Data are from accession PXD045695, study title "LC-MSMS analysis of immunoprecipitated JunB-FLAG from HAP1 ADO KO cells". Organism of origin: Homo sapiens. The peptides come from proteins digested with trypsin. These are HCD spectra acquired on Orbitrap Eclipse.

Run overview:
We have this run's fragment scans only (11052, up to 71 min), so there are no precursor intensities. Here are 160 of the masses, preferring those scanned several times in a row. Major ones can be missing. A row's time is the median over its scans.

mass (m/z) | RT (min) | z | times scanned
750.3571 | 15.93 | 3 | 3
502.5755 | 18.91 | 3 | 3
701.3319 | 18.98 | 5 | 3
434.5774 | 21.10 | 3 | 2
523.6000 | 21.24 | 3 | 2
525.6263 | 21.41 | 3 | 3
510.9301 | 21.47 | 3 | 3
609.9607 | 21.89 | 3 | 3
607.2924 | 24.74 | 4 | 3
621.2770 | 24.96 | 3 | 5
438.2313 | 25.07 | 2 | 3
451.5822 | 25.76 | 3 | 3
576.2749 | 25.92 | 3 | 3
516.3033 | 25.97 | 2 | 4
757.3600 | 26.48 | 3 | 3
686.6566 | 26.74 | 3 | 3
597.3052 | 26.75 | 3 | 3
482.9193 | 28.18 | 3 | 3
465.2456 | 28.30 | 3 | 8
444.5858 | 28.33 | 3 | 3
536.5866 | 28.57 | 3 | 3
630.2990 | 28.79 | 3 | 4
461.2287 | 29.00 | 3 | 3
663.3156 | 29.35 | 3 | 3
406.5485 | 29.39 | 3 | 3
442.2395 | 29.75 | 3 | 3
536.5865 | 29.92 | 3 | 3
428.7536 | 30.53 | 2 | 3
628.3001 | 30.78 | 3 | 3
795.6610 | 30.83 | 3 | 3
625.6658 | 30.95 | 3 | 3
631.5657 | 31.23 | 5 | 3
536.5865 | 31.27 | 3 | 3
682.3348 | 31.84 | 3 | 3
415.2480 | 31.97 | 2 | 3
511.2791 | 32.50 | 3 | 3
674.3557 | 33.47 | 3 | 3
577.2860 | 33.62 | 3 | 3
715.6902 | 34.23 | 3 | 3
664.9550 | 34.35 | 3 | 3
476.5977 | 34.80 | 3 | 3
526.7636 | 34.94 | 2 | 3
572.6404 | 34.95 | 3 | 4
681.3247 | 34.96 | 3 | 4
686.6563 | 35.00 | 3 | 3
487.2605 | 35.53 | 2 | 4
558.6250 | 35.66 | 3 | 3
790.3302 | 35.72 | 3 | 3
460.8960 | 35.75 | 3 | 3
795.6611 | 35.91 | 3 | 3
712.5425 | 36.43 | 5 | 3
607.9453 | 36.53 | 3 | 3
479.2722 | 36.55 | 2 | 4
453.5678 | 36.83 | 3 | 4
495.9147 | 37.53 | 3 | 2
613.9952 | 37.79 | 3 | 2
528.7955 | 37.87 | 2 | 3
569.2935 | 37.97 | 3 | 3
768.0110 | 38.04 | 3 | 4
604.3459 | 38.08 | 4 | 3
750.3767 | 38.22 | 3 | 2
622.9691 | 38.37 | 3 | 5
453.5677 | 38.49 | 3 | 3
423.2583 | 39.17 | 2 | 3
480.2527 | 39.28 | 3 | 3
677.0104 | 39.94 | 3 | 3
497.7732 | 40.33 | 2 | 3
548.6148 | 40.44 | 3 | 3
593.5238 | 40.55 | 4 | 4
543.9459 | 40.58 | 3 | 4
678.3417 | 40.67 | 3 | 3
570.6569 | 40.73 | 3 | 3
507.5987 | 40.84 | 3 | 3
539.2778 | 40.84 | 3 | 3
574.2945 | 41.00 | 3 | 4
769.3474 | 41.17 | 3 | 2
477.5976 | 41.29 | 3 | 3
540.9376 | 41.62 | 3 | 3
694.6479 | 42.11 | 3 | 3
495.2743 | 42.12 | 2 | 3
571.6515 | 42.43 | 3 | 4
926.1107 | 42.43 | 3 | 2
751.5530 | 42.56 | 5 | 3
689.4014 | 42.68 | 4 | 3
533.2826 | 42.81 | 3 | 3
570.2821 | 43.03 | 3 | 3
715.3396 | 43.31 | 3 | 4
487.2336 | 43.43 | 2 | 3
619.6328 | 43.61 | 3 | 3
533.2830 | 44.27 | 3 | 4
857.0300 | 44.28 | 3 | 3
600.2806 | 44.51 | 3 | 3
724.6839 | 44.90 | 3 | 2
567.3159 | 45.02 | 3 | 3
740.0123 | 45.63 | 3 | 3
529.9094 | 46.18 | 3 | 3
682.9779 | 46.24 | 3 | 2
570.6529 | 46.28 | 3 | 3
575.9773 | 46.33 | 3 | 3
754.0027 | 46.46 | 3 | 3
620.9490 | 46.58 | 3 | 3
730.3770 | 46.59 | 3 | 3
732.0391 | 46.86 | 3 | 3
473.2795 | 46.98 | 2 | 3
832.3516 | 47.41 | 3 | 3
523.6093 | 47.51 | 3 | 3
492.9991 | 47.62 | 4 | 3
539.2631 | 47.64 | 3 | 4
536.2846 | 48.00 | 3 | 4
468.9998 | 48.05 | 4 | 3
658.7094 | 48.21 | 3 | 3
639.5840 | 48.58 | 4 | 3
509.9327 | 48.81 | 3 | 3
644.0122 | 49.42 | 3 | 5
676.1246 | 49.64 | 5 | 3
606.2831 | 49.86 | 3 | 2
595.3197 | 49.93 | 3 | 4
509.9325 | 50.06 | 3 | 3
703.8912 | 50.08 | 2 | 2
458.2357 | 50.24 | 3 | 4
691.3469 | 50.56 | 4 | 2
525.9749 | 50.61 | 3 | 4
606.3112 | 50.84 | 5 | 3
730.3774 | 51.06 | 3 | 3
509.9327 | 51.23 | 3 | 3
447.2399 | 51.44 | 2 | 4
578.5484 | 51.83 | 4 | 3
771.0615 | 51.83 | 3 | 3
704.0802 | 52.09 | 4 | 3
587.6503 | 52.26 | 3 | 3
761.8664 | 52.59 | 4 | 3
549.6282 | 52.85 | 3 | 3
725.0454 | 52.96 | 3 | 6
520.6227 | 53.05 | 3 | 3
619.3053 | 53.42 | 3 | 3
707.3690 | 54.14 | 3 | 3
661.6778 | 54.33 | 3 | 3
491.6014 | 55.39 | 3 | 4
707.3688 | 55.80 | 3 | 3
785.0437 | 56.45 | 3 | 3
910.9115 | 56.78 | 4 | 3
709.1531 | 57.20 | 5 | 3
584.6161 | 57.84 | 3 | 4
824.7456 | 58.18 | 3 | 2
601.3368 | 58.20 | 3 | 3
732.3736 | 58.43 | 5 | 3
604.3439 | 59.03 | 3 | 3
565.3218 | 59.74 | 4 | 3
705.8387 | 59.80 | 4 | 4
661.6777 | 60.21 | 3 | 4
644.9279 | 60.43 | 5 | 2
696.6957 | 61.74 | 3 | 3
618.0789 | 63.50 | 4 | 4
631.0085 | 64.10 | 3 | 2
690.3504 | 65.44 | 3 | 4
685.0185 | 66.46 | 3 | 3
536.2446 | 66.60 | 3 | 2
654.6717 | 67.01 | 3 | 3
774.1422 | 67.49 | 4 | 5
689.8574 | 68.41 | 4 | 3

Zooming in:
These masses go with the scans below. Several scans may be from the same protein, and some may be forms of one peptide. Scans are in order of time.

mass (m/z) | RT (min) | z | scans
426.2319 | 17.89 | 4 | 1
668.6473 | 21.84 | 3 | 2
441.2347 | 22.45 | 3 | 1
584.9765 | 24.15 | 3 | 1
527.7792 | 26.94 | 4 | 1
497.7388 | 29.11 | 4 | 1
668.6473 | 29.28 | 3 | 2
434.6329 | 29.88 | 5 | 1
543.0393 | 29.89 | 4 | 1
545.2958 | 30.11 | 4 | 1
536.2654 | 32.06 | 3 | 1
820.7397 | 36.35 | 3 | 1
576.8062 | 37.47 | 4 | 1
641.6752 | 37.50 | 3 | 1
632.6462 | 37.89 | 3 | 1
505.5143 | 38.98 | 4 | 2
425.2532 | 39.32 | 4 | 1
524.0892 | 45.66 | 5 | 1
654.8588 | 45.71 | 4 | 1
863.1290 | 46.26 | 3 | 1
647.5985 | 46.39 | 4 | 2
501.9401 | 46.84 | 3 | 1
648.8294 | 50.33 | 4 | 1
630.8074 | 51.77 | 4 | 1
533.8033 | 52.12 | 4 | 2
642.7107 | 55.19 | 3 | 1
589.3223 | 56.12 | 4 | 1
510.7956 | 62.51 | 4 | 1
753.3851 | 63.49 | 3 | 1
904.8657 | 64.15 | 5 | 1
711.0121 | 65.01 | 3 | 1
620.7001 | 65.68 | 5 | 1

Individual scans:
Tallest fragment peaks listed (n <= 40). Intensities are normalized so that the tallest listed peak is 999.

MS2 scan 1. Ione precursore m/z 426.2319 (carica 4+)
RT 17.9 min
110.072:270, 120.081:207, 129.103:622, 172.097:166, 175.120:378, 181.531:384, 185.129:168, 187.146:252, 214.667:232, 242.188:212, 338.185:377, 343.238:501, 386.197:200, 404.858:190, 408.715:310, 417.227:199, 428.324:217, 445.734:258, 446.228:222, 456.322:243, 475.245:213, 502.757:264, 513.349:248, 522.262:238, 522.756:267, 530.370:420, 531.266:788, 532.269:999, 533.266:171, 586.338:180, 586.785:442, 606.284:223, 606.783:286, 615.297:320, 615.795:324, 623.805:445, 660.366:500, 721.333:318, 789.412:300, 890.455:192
Annotated peaks:
y1: 175.120
y2: 338.185
y3: 475.245
y4: 532.269
y5: 660.366
y6: 789.412
y7: 890.455
y7(2+): 445.734
y8(2+): 502.757
y9(2+): 531.266
y11(2+): 623.805
b2: 242.188
b3: 343.238
b4: 456.322
b5: 513.349
y6-18(2+): 386.197
y9-18(2+): 522.262
y9-17(2+): 522.756
y10-17(2+): 586.785
y11-17(2+): 615.297
immonium H: 110.072
y11-17(2+) isotope: 615.795
Likeliest peptide: KITIGQGNTEKGHYR - very high, 99%

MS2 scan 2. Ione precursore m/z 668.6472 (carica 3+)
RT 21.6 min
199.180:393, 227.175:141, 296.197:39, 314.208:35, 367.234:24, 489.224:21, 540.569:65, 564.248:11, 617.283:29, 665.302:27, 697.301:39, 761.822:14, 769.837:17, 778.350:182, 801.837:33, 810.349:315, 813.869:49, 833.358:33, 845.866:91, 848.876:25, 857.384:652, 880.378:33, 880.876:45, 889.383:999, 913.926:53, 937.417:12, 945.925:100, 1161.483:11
Annotated peaks:
y4: 489.224
y5: 617.283
y7: 833.358
y11(2+): 697.301
y12(2+): 761.822
y13(2+): 810.349
y14(2+): 845.866
y14(3+): 564.248
y15(2+): 889.383
y16(2+): 945.925
b2: 227.175
b3: 314.208
y11-64(2+): 665.302
y13-17(2+): 801.837
y14-64(2+): 813.869
y15-64(2+): 857.384
y15-18(2+): 880.378
y15-17(2+): 880.876
y16-64(2+): 913.926
y16-17(2+): 937.417
b3-18: 296.197
b4-18: 367.234
b14-17(2+): 778.350
a2: 199.180
Likeliest peptide: IISAPEM[+15.9949]RQESEQGPC[+57.0215]R - very high, 99%

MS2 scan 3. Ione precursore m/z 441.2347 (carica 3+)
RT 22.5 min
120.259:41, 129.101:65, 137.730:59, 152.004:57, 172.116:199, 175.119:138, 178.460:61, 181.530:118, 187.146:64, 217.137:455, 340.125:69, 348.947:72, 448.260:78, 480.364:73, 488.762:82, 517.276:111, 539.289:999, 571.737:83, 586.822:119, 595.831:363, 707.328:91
Annotated peaks:
y1: 175.119
y7: 707.328
y9(2+): 488.762
y10(2+): 539.289
y11(2+): 595.831
y11-18(2+): 586.822
a2: 217.137
Likeliest peptide: MITIRGGTESTR - high, 90%

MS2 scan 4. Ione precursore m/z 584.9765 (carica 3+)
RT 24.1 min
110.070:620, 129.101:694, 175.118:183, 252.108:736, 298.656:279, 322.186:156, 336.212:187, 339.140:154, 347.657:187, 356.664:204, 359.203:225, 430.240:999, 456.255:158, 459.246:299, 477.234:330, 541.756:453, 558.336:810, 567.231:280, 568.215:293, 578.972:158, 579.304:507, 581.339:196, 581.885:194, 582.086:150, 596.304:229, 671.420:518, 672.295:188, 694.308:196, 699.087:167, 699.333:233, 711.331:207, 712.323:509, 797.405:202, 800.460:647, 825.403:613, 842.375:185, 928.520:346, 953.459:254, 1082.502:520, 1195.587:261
Annotated peaks:
y1: 175.118
y3: 359.203
y4: 430.240
y5: 558.336
y6: 671.420
y6(2+): 336.212
y7: 800.460
y8: 928.520
b6: 712.323
b6(2+): 356.664
b7: 825.403
b8: 953.459
b8(2+): 477.234
b9: 1082.502
b9(2+): 541.756
b10: 1195.587
y8-17(2+): 456.255
b6-18: 694.308
b6-18(2+): 347.657
a7: 797.405
parent-18(3+): 578.972
parent-17(3+): 579.304
immonium H: 110.070
Likeliest peptide: RHMEASLQELKASPR - very high, 99%

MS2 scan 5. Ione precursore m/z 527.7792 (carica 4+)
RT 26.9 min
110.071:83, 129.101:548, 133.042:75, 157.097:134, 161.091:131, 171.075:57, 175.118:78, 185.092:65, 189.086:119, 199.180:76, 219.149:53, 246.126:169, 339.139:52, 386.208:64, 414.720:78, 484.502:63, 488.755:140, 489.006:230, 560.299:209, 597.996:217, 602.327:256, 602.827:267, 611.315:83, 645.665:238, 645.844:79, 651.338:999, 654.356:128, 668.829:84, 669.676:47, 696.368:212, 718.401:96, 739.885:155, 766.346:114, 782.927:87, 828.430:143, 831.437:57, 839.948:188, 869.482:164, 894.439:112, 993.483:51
Annotated peaks:
y1: 175.118
y10(2+): 654.356
y11(2+): 718.401
y12(2+): 782.927
y13(2+): 839.948
y13(3+): 560.299
y14(3+): 597.996
y15(3+): 651.338
y15(4+): 488.755
b2: 157.097
b11(2+): 668.829
b15(3+): 602.327
y10-17(2+): 645.844
y13-17(2+): 831.437
a2: 129.101
immonium C(cam): 133.042
y15(4+) isotope: 489.006
Likeliest peptide: GVC[+57.0215]LNEKSYREQVKIER - very high, 99%

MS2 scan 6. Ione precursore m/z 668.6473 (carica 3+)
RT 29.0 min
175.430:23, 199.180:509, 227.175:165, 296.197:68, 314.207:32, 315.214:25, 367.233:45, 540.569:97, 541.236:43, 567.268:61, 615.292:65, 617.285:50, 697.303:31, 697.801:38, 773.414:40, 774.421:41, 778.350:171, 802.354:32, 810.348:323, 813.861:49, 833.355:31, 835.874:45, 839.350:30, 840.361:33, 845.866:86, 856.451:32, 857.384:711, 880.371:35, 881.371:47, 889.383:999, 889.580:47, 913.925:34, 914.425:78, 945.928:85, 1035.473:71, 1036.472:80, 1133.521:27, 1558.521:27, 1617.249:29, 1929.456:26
Same precursor as scan 2, but 7 min later. Recurring here: scan 2's b3, y5, y7, y11(2+), y13(2+), y14(2+), y15(2+) and y16(2+).
Annotated peaks:
y5: 617.285
y7: 833.355
y11(2+): 697.303
y13(2+): 810.348
y14(2+): 845.866
y15(2+): 889.383
y16(2+): 945.928
b2: 227.175
b3: 314.207
y15-64(2+): 857.384
y15-18(2+): 880.371
y16-64(2+): 913.925
b3-18: 296.197
b4-18: 367.233
b14-17(2+): 778.350
a2: 199.180
y11(2+) isotope: 697.801
Likeliest peptide: IISAPEM[+15.9949]RQESEQGPC[+57.0215]R - high, 90%

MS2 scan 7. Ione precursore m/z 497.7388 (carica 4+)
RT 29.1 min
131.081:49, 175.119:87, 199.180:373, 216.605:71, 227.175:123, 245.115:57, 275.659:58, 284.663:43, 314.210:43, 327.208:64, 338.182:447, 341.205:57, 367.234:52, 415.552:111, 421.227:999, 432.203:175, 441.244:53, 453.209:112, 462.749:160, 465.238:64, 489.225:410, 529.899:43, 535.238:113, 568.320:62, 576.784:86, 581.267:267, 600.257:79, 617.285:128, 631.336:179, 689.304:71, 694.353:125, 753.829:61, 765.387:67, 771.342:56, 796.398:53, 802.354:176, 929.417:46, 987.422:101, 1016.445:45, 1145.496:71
Against scan 2, the neutral mass is about 15.99 Da lighter. Recurring here: that scan's b2, b3, y4 and y5. Moved by the same mass, divided by the ion's charge: scan 2's y11(2+) to 689.304, y12(2+) to 753.829, y13(2+) to 802.354.
Annotated peaks:
y1: 175.119
y3: 432.203
y3(2+): 216.605
y4: 489.225
y4(2+): 245.115
y5: 617.285
y11(2+): 689.304
y12(2+): 753.829
y13(2+): 802.354
y13(3+): 535.238
b2: 227.175
b3: 314.210
y5-17: 600.257
y16-17(2+): 929.417
b4-18: 367.234
a2: 199.180
int PEMRQE: 771.342
Likeliest peptide: IISAPEMRQESEQGPC[+57.0215]R - very high, 99%

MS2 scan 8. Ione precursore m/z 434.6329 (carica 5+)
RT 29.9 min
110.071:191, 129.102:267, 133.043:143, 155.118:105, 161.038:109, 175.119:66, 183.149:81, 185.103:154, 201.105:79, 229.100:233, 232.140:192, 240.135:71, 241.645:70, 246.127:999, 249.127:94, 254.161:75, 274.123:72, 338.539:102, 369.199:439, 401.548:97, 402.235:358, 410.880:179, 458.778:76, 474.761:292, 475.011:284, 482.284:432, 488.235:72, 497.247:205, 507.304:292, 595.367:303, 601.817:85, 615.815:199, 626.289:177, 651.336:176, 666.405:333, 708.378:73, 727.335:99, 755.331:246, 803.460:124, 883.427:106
Annotated peaks:
y1: 175.119
y2: 232.140
y3: 369.199
y3(2+): 185.103
y4: 482.284
y4(2+): 241.645
y5: 595.367
y6: 666.405
y7: 803.460
y7(2+): 402.235
y8(2+): 458.778
y9(2+): 507.304
y9(3+): 338.539
b2: 274.123
a1: 133.043
a2: 246.127
int PR: 254.161
int PRQD: 497.247
int PRQDE: 626.289
int PRQDEE: 755.331
immonium H: 110.071
Likeliest peptide: C[+57.0215]LPRQDEEKPLHALLHGR - very high, 99%

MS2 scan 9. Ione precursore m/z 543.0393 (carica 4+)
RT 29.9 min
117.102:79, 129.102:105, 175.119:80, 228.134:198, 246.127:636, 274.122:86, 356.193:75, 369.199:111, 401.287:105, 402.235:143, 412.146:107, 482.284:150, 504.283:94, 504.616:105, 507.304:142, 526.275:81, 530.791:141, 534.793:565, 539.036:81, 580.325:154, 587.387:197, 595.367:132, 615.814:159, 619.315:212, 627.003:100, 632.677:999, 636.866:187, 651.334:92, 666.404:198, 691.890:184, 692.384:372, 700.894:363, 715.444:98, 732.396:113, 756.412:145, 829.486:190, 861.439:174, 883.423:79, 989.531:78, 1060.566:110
Same neutral mass as scan 8, in a different charge state and at about the same time. Recurring here: scan 8's b2, y1, y3, y4, y5, y6, y7(2+) and y9(2+).
Annotated peaks:
y1: 175.119
y3: 369.199
y4: 482.284
y5: 595.367
y6: 666.404
y7(2+): 402.235
y9(2+): 507.304
y16(3+): 632.677
b2: 274.122
a2: 246.127
Likeliest peptide: C[+57.0215]LPRQDEEKPLHALLHGR - high, 90%
Another precursor seems to contribute: VQQLVAKELGQTGTR, 3+, precursor 543.31. Ions: b2 228.134, b3 356.193, y6 619.315, y7 732.396, y8 861.439, y9 989.531, y10 1060.566

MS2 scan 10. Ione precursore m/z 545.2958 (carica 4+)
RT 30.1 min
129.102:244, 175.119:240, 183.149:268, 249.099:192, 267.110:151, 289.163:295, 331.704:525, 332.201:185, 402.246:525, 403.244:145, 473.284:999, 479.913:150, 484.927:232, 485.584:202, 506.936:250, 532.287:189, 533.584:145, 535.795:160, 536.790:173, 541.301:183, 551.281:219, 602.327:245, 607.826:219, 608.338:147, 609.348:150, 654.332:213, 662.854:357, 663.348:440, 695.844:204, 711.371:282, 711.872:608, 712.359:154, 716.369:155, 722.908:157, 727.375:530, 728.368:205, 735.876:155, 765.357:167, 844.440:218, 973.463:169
Annotated peaks:
y1: 175.119
y2: 289.163
y3: 402.246
y4: 473.284
y5: 602.327
y6: 716.369
y7: 844.440
y8: 973.463
y9(2+): 551.281
y10(2+): 607.826
y12(2+): 735.876
b2: 267.110
y11-18(2+): 662.854
y11-17(2+): 663.348
y12-17(2+): 727.375
b2-18: 249.099
b12-18(2+): 722.908
Likeliest peptide: EHKTLVQQLKEQNEALNR - very high, 99%

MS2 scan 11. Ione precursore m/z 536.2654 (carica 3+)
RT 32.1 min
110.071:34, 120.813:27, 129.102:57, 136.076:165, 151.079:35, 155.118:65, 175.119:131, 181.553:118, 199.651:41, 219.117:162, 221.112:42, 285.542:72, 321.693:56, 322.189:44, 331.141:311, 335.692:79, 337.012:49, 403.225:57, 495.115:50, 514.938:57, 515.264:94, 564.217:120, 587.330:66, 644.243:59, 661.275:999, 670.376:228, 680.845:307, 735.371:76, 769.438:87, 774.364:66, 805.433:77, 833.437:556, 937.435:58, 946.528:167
Annotated peaks:
y1: 175.119
y4: 564.217
y5: 661.275
y5(2+): 331.141
y6: 774.364
y7: 937.435
y11(2+): 680.845
b6: 670.376
b6(2+): 335.692
b7: 833.437
b8: 946.528
y5-17: 644.243
b7-64: 769.438
a2: 219.117
parent-64(3+): 514.938
int PRAVY: 587.330
immonium Y: 136.076
Likeliest peptide: M[+15.9949]VPRAVYLPNC[+57.0215]DR - very high, 99%

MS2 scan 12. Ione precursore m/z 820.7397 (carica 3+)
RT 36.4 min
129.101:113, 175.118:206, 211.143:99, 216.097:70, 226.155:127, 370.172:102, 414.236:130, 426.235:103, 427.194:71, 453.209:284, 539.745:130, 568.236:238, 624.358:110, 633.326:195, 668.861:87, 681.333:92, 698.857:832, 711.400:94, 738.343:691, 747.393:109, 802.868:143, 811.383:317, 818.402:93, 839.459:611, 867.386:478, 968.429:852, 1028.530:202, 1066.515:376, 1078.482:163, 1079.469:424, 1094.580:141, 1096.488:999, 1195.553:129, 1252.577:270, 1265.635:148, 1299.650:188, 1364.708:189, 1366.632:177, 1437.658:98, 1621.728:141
Annotated peaks:
y1: 175.118
y3: 453.209
y4: 568.236
y6: 738.343
y7: 867.386
y8: 968.429
y9: 1096.488
y10: 1195.553
y11: 1252.577
y12: 1366.632
y13: 1437.658
y15: 1621.728
y15(2+): 811.383
b2: 226.155
b4: 414.236
b7: 711.400
b8: 839.459
b11: 1094.580
b13: 1265.635
b13(2+): 633.326
b14: 1364.708
y9-18: 1078.482
y9-17: 1079.469
y9-18(2+): 539.745
y15-17(2+): 802.868
int PL: 211.143
int SQ: 216.097
int PSAN: 370.172
int PLSQ: 426.235
int PSANG: 427.194
Likeliest peptide: PKSTPLSQPSANGVQTEGLDYDR - very high, 99%

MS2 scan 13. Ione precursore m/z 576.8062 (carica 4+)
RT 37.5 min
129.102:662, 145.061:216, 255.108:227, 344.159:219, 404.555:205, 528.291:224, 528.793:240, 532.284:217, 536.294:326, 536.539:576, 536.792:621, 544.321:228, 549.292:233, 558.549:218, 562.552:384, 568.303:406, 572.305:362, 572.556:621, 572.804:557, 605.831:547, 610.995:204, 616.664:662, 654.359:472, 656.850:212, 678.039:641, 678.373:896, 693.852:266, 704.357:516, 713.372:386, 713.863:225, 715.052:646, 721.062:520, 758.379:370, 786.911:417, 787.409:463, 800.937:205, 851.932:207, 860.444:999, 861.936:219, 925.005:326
Annotated peaks:
y4: 544.321
y5: 704.357
y9(2+): 605.831
y11(2+): 713.372
y12(2+): 786.911
y13(2+): 860.444
y14(3+): 616.664
y15(3+): 654.359
y16(3+): 678.039
y18(4+): 562.552
b2: 145.061
b4: 344.159
b14(2+): 800.937
y13-17(2+): 851.932
b3-18: 255.108
parent-18(4+): 572.305
parent-17(4+): 572.556
parent-17(4+) isotope: 572.804
y16(3+) isotope: 678.373
y12(2+) isotope: 787.409
Likeliest peptide: GSQALKFFNTHQLKC[+57.0215]QLQR - very high, 99%

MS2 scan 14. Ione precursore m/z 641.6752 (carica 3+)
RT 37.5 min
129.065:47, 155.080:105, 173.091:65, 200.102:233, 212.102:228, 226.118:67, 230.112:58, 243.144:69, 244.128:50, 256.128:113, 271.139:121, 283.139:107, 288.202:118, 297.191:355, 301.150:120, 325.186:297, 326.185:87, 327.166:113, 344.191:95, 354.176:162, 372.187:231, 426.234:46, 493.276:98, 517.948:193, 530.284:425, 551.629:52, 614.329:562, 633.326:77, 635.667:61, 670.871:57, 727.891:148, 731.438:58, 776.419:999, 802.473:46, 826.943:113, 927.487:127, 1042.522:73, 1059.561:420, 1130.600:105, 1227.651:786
Annotated peaks:
y2: 288.202
y6: 731.438
y7: 802.473
y9: 1059.561
y9(2+): 530.284
y10: 1130.600
y11: 1227.651
y11(2+): 614.329
y12(2+): 670.871
y14(2+): 727.891
y15(2+): 776.419
y16(2+): 826.943
b2: 129.065
b3: 200.102
b4: 271.139
b5: 372.187
b5-18: 354.176
a4: 243.144
a5: 344.191
parent-18(3+): 635.667
int PG: 155.080
int AT: 173.091
int PGG: 212.102
int AAT-18: 226.118
int AAT: 244.128
int TPG: 256.128
int PGGL: 325.186
int ATPG: 327.166
int PGGLPA: 493.276
Likeliest peptide: GAAATPGGLPAPC[+57.0215]ASKVELR - very high, 99%

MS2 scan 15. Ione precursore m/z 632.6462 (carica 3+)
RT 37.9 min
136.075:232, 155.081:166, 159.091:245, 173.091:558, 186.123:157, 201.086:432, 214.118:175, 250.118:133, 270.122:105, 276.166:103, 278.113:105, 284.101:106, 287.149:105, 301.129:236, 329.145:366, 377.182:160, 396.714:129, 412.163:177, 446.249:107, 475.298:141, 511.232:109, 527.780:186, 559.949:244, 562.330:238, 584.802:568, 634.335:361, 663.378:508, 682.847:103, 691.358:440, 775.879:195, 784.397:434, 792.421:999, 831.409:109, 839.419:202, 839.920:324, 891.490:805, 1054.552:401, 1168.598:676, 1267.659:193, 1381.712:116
Annotated peaks:
y2: 276.166
y4: 475.298
y5: 562.330
y6: 663.378
y7: 792.421
y7(2+): 396.714
y8: 891.490
y8(2+): 446.249
y9: 1054.552
y9(2+): 527.780
y10: 1168.598
y10(2+): 584.802
y11: 1267.659
y11(2+): 634.335
y12: 1381.712
y12(2+): 691.358
y13(2+): 784.397
b2: 201.086
b3: 329.145
y12-17(2+): 682.847
y13-17(2+): 775.879
y14-18(2+): 839.419
y14-17(2+): 839.920
a2: 173.091
int NV-28: 186.123
int NV: 214.118
int NY-28: 250.118
int NY: 278.113
int WN: 301.129
int VNY: 377.182
immonium Y: 136.075
immonium W: 159.091
Likeliest peptide: AEQWNVNYVETSAKTR - very high, 99%

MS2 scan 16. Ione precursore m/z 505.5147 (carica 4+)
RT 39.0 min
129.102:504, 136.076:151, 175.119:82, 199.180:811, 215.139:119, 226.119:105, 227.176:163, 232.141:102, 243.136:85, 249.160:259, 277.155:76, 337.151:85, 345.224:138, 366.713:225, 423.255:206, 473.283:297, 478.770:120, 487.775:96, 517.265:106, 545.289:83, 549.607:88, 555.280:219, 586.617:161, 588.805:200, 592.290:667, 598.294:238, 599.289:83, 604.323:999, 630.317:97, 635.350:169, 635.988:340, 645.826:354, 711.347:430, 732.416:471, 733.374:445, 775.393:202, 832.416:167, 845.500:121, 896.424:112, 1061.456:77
Annotated peaks:
y1: 175.119
y2: 232.141
y3: 345.224
y4: 473.283
y5: 604.323
y6: 732.416
y6(2+): 366.713
y7: 845.500
y7(2+): 423.255
y8(2+): 487.775
y9(2+): 545.289
y10(2+): 588.805
y11(2+): 645.826
y12(2+): 711.347
y13(2+): 775.393
y13(3+): 517.265
y14(2+): 832.416
y14(3+): 555.280
y15(3+): 598.294
y16(3+): 635.988
b2: 227.176
y8-18(2+): 478.770
a2: 199.180
Likeliest peptide: LLENKMNSDEIKMQLGR - very high, 99%

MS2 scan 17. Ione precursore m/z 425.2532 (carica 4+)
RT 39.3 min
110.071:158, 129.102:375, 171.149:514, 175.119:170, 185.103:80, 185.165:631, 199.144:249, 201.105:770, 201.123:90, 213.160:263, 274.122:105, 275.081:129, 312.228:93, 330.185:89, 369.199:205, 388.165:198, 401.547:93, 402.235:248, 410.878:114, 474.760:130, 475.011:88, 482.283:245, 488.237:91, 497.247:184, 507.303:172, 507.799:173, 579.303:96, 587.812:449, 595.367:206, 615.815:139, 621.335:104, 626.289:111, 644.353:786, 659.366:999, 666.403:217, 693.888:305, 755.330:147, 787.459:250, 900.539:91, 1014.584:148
Annotated peaks:
y1: 175.119
y5: 659.366
y5(2+): 330.185
y6: 787.459
y7: 900.539
y8: 1014.584
y8(2+): 507.799
y9(2+): 587.812
y10(2+): 644.353
y11(2+): 693.888
b2: 213.160
b3: 312.228
y9-17(2+): 579.303
b6-18: 666.403
a2: 185.165
int VV-28: 171.149
int VV: 199.144
int LC[+57.0215]: 274.122
int C[+57.0215]N: 275.081
int LC[+57.0215]N: 388.165
Likeliest peptide: LVVVLC[+57.0215]NLKPQKMR - very high, 99%

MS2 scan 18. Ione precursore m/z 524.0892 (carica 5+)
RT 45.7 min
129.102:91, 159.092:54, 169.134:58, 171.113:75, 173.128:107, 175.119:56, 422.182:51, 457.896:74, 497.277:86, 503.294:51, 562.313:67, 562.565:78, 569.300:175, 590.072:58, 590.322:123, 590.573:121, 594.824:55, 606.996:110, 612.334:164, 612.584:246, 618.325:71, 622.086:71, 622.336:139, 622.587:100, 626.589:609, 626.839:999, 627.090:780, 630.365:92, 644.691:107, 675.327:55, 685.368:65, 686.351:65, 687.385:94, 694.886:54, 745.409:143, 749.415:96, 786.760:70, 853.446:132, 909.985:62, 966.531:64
Annotated peaks:
y1: 175.119
y4: 503.294
y5: 618.325
y10(2+): 630.365
y11(2+): 694.886
y12(2+): 745.409
y12(3+): 497.277
y14(2+): 853.446
y14(3+): 569.300
y15(2+): 909.985
y15(3+): 606.996
y16(2+): 966.531
y16(3+): 644.691
y17(3+): 687.385
y18(3+): 749.415
b2: 171.113
b6: 685.368
immonium W: 159.092
Likeliest peptide: LGAEWKLLSETEKRPFIDEAKR - very high, 99%

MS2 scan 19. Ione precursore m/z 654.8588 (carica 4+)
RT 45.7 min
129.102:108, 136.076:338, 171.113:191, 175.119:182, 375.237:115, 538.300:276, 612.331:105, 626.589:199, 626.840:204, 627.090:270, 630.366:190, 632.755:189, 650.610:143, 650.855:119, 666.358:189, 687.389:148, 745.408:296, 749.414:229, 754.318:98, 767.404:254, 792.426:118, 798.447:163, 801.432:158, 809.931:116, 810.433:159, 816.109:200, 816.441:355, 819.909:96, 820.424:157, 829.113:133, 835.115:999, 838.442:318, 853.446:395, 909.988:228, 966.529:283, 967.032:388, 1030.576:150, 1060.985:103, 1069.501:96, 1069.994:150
The same neutral mass as scan 18, at another charge and at about the same time. The peaks in common include scan 18's y1, y10(2+), y12(2+), y14(2+), y15(2+), y16(2+), y17(3+) and y18(3+).
Annotated peaks:
y1: 175.119
y10(2+): 630.366
y12(2+): 745.408
y13(2+): 809.931
y14(2+): 853.446
y15(2+): 909.988
y16(2+): 966.529
y17(2+): 1030.576
y17(3+): 687.389
y18(3+): 749.414
y19(3+): 792.426
y20(3+): 816.109
y20(4+): 612.331
y21(3+): 835.115
y21(4+): 626.589
b2: 171.113
b7: 798.447
parent-17(4+): 650.610
y21(4+) isotope: 626.840
y21(4+) 2nd isotope: 627.090
parent-17(4+) isotope: 650.855
y13(2+) isotope: 810.433
y20(3+) isotope: 816.441
y16(2+) isotope: 967.032
Likeliest peptide: LGAEWKLLSETEKRPFIDEAKR - very high, 99%

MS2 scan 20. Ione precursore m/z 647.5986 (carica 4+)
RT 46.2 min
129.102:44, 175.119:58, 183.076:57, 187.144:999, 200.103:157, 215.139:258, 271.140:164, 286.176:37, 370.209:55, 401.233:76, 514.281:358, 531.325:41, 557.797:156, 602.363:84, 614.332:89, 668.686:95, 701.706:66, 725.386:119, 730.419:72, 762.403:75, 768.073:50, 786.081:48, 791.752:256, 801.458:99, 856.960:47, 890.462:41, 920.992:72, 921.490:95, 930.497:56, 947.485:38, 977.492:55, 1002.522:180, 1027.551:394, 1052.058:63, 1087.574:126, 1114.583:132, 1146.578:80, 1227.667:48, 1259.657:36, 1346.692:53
Annotated peaks:
y1: 175.119
y4: 531.325
y5: 602.363
y6: 730.419
y7: 801.458
y7(2+): 401.233
y8: 930.497
y9: 1027.551
y9(2+): 514.281
y10: 1114.583
y10(2+): 557.797
y11: 1227.667
y11(2+): 614.332
y15(2+): 856.960
y17(2+): 920.992
y18(2+): 1002.522
y18(3+): 668.686
y19(2+): 1052.058
y19(3+): 701.706
y20(2+): 1087.574
y20(3+): 725.386
y21(3+): 768.073
y22(3+): 791.752
b2: 215.139
b3: 286.176
a2: 187.144
int AQ: 200.103
int AQA: 271.140
int AQAV: 370.209
y17(2+) isotope: 921.490
Likeliest peptide: TIAQAVYGAKDIELSPEAQAKIDR - very high, 99%

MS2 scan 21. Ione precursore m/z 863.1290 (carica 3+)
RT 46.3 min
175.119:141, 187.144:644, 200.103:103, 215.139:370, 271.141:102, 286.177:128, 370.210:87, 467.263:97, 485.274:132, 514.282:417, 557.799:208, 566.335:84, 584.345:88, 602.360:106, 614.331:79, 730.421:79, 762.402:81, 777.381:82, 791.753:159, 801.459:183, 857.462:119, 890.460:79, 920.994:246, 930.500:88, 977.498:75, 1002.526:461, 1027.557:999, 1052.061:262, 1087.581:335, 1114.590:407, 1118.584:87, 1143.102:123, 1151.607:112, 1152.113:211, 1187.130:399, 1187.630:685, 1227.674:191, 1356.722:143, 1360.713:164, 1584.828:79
Same neutral mass as scan 20, at another charge and at about the same time. Shared peaks include scan 20's y10, y10(2+), y11, y17(2+), y18(2+), y19(2+), y20(2+) and y22(3+).
Annotated peaks:
y1: 175.119
y5: 602.360
y6: 730.421
y7: 801.459
y8: 930.500
y9: 1027.557
y9(2+): 514.282
y10: 1114.590
y10(2+): 557.799
y11: 1227.674
y12: 1356.722
y14: 1584.828
y17(2+): 920.994
y18(2+): 1002.526
y19(2+): 1052.061
y20(2+): 1087.581
y21(2+): 1151.607
y22(2+): 1187.130
y22(3+): 791.753
b2: 215.139
b3: 286.177
b5: 485.274
b6: 584.345
b11: 1118.584
b13: 1360.713
y21-17(2+): 1143.102
b5-18: 467.263
b6-18: 566.335
a2: 187.144
parent-17(3+): 857.462
int AQ: 200.103
int AQA: 271.141
int AQAV: 370.210
y21(2+) isotope: 1152.113
y22(2+) isotope: 1187.630
Likeliest peptide: TIAQAVYGAKDIELSPEAQAKIDR - very high, 99%

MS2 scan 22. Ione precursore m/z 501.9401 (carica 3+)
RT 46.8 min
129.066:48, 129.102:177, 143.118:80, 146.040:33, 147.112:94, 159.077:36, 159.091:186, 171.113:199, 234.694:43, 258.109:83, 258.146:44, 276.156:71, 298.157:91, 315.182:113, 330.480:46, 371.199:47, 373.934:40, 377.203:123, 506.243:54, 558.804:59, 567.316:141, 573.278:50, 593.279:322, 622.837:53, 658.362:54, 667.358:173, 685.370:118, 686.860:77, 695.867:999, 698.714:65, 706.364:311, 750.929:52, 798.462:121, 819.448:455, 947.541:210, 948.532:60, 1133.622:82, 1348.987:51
Annotated peaks:
y1: 147.112
y2: 276.156
y3: 377.203
y4: 506.243
y5: 593.279
y6: 706.364
y7: 819.448
y8: 947.541
y9: 1133.622
y9(2+): 567.316
y11(2+): 667.358
y12(2+): 695.867
b2: 171.113
b4: 371.199
b6: 685.370
b7: 798.462
y1-18: 129.102
y2-18: 258.146
y9-17(2+): 558.804
y10-18(2+): 622.837
y12-18(2+): 686.860
a2: 143.118
int GA: 129.066
int GAE: 258.109
int WK: 315.182
immonium W: 159.091
Likeliest peptide: LGAEWKLLSETEK - very high, 99%

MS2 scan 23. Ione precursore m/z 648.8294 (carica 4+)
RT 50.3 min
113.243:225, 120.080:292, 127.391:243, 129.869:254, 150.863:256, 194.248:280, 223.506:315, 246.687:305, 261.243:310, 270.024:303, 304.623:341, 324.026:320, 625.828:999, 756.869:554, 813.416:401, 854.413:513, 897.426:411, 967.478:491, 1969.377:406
Annotated peaks:
y10(2+): 625.828
y12(2+): 756.869
y13(2+): 813.416
b8: 854.413
b9: 967.478
immonium F: 120.080
Likeliest peptide: FGGTKTDFLIFDPKKESTFEER - low, 60%

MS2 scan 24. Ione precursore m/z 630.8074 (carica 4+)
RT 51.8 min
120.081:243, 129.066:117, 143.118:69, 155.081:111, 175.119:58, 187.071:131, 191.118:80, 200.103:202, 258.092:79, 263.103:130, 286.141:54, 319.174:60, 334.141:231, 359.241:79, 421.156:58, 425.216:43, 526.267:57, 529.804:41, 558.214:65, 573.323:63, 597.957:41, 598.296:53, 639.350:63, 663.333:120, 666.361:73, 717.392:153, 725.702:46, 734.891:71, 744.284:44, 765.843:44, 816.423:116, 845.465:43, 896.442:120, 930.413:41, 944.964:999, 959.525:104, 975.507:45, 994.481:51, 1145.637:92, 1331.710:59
Annotated peaks:
y1: 175.119
y3: 359.241
y7: 717.392
y10: 959.525
y11(2+): 529.804
y12: 1145.637
y12(2+): 573.323
y13: 1331.710
y13(2+): 666.361
y14(2+): 734.891
y15(2+): 816.423
y16(2+): 896.442
y16(3+): 597.957
y17(2+): 944.964
y18(3+): 663.333
b2: 129.066
b3: 200.103
int DA: 187.071
int PC[+57.0215]: 258.092
int FD: 263.103
int DAV: 286.141
int AFD: 334.141
int PC[+57.0215]Y: 421.156
int PC[+57.0215]YH: 558.214
immonium F: 120.081
y16(3+) isotope: 598.296
Likeliest peptide: AGAFDAVPC[+57.0215]YHWSVGGKGSVDLAR - very high, 99%

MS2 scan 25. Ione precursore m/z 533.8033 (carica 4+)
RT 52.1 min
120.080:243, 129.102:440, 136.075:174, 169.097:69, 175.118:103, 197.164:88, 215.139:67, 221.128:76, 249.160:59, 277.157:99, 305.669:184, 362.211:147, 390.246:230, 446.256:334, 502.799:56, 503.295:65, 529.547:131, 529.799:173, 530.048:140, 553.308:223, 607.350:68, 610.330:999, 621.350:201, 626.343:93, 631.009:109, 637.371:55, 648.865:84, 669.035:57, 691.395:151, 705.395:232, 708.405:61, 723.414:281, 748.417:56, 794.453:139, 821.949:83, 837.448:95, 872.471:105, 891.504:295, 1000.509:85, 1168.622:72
Annotated peaks:
y1: 175.118
y3: 390.246
y4: 553.308
y4(2+): 277.157
y5: 610.330
y5(2+): 305.669
y6: 723.414
y6(2+): 362.211
y7: 794.453
y8: 891.504
y8(2+): 446.256
y9(2+): 502.799
y13(2+): 748.417
y14(2+): 821.949
y15(2+): 872.471
y16(3+): 631.009
b5: 637.371
b6: 708.405
b7: 837.448
b10(2+): 621.350
b12(2+): 705.395
parent-17(4+): 529.547
int PA: 169.097
immonium F: 120.080
immonium Y: 136.075
y9(2+) isotope: 503.295
parent-17(4+) isotope: 529.799
parent-17(4+) 2nd isotope: 530.048
Likeliest peptide: KIFTFAEKYLPALGYSKR - very high, 99%

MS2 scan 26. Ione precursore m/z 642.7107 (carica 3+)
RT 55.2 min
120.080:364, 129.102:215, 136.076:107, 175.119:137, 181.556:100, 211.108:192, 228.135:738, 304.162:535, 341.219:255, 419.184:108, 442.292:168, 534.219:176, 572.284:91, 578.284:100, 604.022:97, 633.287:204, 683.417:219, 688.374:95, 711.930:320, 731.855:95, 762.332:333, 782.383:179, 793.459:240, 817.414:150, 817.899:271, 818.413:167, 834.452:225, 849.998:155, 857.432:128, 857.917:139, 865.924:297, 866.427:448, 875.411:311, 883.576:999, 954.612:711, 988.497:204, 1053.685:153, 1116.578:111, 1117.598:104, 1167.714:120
Annotated peaks:
y1: 175.119
y8: 883.576
y8(2+): 442.292
y9: 954.612
y10: 1053.685
y11: 1167.714
y13(2+): 683.417
y14(2+): 711.930
y15(2+): 793.459
y16(2+): 849.998
b2: 228.135
b3: 341.219
b2-17: 211.108
immonium Y: 136.076
Likeliest peptide: VQLYGPTNVAPIISKVAR - very high, 99%

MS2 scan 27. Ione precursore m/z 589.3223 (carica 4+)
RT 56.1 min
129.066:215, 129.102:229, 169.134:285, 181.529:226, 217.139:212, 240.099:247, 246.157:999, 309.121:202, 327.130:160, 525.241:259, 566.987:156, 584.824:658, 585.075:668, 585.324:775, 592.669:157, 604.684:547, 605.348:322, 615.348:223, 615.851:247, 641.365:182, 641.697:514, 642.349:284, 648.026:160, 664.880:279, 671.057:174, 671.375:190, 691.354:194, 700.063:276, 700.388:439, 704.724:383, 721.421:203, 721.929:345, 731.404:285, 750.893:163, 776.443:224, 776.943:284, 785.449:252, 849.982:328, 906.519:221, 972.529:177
Annotated peaks:
y2: 246.157
y6: 731.404
y8: 972.529
y10(2+): 615.348
y11(2+): 664.880
y12(2+): 721.421
y13(2+): 785.449
y14(2+): 849.982
y14(3+): 566.987
y15(2+): 906.519
y15(3+): 604.684
y17(3+): 671.057
y18(3+): 700.063
y13-18(2+): 776.443
y13-17(2+): 776.943
b2-17: 240.099
b3-17: 327.130
b5-18: 525.241
parent-18(4+): 584.824
parent-17(4+): 585.075
parent-17(4+) isotope: 585.324
y10(2+) isotope: 615.851
y12(2+) isotope: 721.929
Likeliest peptide: QQSAQLEQLVKELQLKEDAR - very high, 99%

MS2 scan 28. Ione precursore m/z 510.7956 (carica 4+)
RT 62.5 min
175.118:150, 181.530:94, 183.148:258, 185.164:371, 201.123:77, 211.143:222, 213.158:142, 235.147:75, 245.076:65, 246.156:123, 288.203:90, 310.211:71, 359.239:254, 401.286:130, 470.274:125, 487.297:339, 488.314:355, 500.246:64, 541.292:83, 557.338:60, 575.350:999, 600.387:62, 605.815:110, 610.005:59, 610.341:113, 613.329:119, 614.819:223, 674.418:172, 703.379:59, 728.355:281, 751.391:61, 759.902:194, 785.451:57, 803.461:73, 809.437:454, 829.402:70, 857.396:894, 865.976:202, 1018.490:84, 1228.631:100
Annotated peaks:
y1: 175.118
y2: 246.156
y3: 359.239
y4: 487.297
y5: 600.387
y13(2+): 759.902
y14(2+): 809.437
y15(2+): 865.976
y16(3+): 610.005
b2: 213.158
b3: 310.211
y4-17: 470.274
y13-17(2+): 751.391
a2: 185.164
y16(3+) isotope: 610.341
Likeliest peptide: LVPLVNGVREFSEIQLAR - very high, 99%

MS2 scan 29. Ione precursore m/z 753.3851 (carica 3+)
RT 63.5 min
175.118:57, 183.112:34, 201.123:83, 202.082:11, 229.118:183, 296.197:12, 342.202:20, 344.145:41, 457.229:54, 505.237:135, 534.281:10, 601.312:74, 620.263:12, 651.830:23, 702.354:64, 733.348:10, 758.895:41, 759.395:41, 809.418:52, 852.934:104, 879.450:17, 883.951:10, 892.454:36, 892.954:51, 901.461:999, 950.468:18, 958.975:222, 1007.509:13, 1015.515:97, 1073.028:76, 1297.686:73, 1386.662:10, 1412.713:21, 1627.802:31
Annotated peaks:
y1: 175.118
y4: 505.237
y5: 620.263
y6: 733.348
y10(2+): 651.830
y11(2+): 702.354
y12(2+): 758.895
y13(2+): 809.418
y14(2+): 852.934
y15(2+): 901.461
y16(2+): 958.975
y17(2+): 1015.515
y18(2+): 1073.028
b2: 229.118
b3: 342.202
b4: 457.229
y11-17: 1386.662
y15-18(2+): 892.454
y15-17(2+): 892.954
y16-17(2+): 950.468
a2: 201.123
int DID: 344.145
y12(2+) isotope: 759.395
Likeliest peptide: LDIDPSTITWQRVLDTNDR - very high, 99%

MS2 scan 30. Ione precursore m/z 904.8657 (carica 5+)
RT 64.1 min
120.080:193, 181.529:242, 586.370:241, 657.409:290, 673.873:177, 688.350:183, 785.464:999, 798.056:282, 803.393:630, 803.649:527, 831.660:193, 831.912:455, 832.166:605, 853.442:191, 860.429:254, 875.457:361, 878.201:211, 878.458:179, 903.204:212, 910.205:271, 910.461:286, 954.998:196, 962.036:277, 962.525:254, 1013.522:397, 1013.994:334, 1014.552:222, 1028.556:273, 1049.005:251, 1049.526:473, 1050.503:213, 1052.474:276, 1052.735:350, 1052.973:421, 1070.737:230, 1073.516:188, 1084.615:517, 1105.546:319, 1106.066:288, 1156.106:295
Annotated peaks: no assignments
Likeliest peptide: none found

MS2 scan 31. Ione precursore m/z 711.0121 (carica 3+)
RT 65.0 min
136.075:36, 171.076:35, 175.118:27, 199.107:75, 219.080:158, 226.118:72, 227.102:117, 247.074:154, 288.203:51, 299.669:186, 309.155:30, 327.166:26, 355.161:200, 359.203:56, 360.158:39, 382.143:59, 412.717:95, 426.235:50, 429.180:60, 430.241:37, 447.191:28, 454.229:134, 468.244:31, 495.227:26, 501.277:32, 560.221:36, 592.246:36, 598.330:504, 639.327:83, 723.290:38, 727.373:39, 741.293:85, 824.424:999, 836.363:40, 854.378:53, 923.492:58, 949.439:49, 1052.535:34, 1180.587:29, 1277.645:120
Annotated peaks:
y1: 175.118
y3: 359.203
y4: 430.241
y5: 501.277
y6: 598.330
y6(2+): 299.669
y7: 727.373
y8: 824.424
y8(2+): 412.717
y9: 923.492
y10: 1052.535
y12: 1180.587
y13: 1277.645
y13(2+): 639.327
b2: 247.074
b3: 360.158
b4: 447.191
b6: 741.293
b7: 854.378
b4-18: 429.180
b5-18: 560.221
b6-18: 723.290
b7-18: 836.363
a2: 219.080
int PE-28: 199.107
int PGA: 226.118
int PE: 227.102
int AAPS: 327.166
int PGAE: 355.161
int SMY: 382.143
int PGAEV: 454.229
int ISMY: 495.227
immonium Y: 136.075
Likeliest peptide: DMISMYLPGAEVPEPAAPSR - very high, 99%

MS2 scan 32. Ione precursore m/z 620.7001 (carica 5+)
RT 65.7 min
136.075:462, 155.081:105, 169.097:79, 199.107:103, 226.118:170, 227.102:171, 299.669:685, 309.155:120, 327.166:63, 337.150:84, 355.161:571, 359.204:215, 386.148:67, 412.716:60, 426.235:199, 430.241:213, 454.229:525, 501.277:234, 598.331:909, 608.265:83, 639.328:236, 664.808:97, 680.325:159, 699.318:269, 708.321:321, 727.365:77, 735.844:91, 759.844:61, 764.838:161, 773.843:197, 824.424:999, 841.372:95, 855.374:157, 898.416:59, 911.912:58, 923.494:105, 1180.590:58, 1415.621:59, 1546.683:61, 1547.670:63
Compared with scan 31, the neutral mass is about 968.45 Da heavier. The peaks in common include that scan's y6, y6(2+), y7, y8, y8(2+), y9, y12 and y13(2+).
Annotated peaks:
y3: 359.204
y4: 430.241
y5: 501.277
y6: 598.331
y6(2+): 299.669
y7: 727.365
y8: 824.424
y8(2+): 412.716
y9: 923.494
y12: 1180.590
y13(2+): 639.328
b2: 169.097
b11(2+): 608.265
b12(2+): 664.808
b13(2+): 708.321
b14: 1546.683
b14(2+): 773.843
b15(2+): 855.374
b16(2+): 911.912
b13-18(2+): 699.318
b14-18(2+): 764.838
int PG: 155.081
int PE-28: 199.107
int PGA: 226.118
int PE: 227.102
int AAPS: 327.166
int PGAE: 355.161
int PC[+57.0215]Q: 386.148
int PGAEV: 454.229
immonium Y: 136.075
Likeliest peptide: APC[+57.0215]QAGDLRDMISMYLPGAEVPEPAAPSR - very high, 99%

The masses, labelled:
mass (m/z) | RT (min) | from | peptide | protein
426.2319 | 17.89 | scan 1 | KITIGQGNTEKGHYR | MTHFD1L
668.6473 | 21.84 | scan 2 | IISAPEM[+15.9949]RQESEQGPC[+57.0215]R | IGFBP5
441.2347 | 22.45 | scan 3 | MITIRGGTESTR | ANKHD1
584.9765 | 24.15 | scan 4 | RHMEASLQELKASPR | IGFBP5
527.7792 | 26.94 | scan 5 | GVC[+57.0215]LNEKSYREQVKIER | IGFBP5
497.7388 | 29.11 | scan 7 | IISAPEMRQESEQGPC[+57.0215]R | IGFBP5
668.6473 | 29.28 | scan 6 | IISAPEM[+15.9949]RQESEQGPC[+57.0215]R | IGFBP5
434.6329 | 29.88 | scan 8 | C[+57.0215]LPRQDEEKPLHALLHGR | IGFBP5
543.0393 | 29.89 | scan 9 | C[+57.0215]LPRQDEEKPLHALLHGR | IGFBP5
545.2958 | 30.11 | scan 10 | EHKTLVQQLKEQNEALNR | FYCO1
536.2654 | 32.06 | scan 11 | M[+15.9949]VPRAVYLPNC[+57.0215]DR | IGFBP5
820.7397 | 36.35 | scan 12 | PKSTPLSQPSANGVQTEGLDYDR | ENAH
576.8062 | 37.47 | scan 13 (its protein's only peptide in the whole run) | GSQALKFFNTHQLKC[+57.0215]QLQR | TRIP12 (rests on one peptide)
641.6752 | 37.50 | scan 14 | GAAATPGGLPAPC[+57.0215]ASKVELR | CPNE7
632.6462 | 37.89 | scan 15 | AEQWNVNYVETSAKTR | RALA
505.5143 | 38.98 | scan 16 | LLENKMNSDEIKMQLGR | LSG1
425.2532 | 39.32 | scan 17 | LVVVLC[+57.0215]NLKPQKMR | YARS1
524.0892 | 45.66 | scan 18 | LGAEWKLLSETEKRPFIDEAKR | SOX2
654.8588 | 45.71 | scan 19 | LGAEWKLLSETEKRPFIDEAKR | SOX2
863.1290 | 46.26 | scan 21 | TIAQAVYGAKDIELSPEAQAKIDR | MTHFD1L
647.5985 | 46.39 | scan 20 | TIAQAVYGAKDIELSPEAQAKIDR | MTHFD1L
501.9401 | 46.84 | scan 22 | LGAEWKLLSETEK | SOX2
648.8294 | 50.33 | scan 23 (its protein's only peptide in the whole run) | FGGTKTDFLIFDPKKESTFEER (uncertain) | HPSE, if the peptide is right (rests on one peptide)
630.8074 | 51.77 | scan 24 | AGAFDAVPC[+57.0215]YHWSVGGKGSVDLAR | MTHFD1L
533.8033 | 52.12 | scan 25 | KIFTFAEKYLPALGYSKR | YARS1
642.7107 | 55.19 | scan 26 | VQLYGPTNVAPIISKVAR | CPNE7
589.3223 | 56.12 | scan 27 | QQSAQLEQLVKELQLKEDAR | FYCO1
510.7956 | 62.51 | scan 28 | LVPLVNGVREFSEIQLAR | MTHFD1L
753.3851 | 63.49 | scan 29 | LDIDPSTITWQRVLDTNDR | MTHFD1L
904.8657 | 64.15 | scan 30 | no label | -
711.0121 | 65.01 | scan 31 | DMISMYLPGAEVPEPAAPSR | SOX2
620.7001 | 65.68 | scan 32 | APC[+57.0215]QAGDLRDMISMYLPGAEVPEPAAPSR | SOX2

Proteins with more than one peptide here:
- Scans 1, 20, 21, 24, 28 and 29: 5 peptides of Monofunctional C1-tetrahydrofolate synthase, mitochondrial (MTHFD1L, Q6UB35). These scans cover residues 522-539, 564-582, 586-600, 820-843 and 871-894 of its 978 residues.
- Scans 2, 4, 5, 6, 7, 8, 9 and 11: 5 peptides of Insulin-like growth factor-binding protein 5 (IGFBP5, P24593). These scans cover residues 80-114 and 177-221 of its 272 residues.
- Scans 10 and 27: 2 peptides of FYVE and coiled-coil domain-containing protein 1 (FYCO1, Q9BQS8). These scans cover residues 423-442 and 822-839 of its 1478 residues.
- Scans 14 and 26: 2 peptides of Copine-7 (CPNE7, Q9UBL6). These scans cover residues 8-27 and 480-497 of its 633 residues.
- Scans 17 and 25: 2 peptides of Tyrosine--tRNA ligase, cytoplasmic (YARS1, P54577). These scans cover residues 190-207 and 419-432 of its 528 residues.
- Scans 18, 19, 22, 31 and 32: 4 peptides of Transcription factor SOX-2 (SOX2, P48431). These scans cover residues 75-96 and 263-291 of its 317 residues.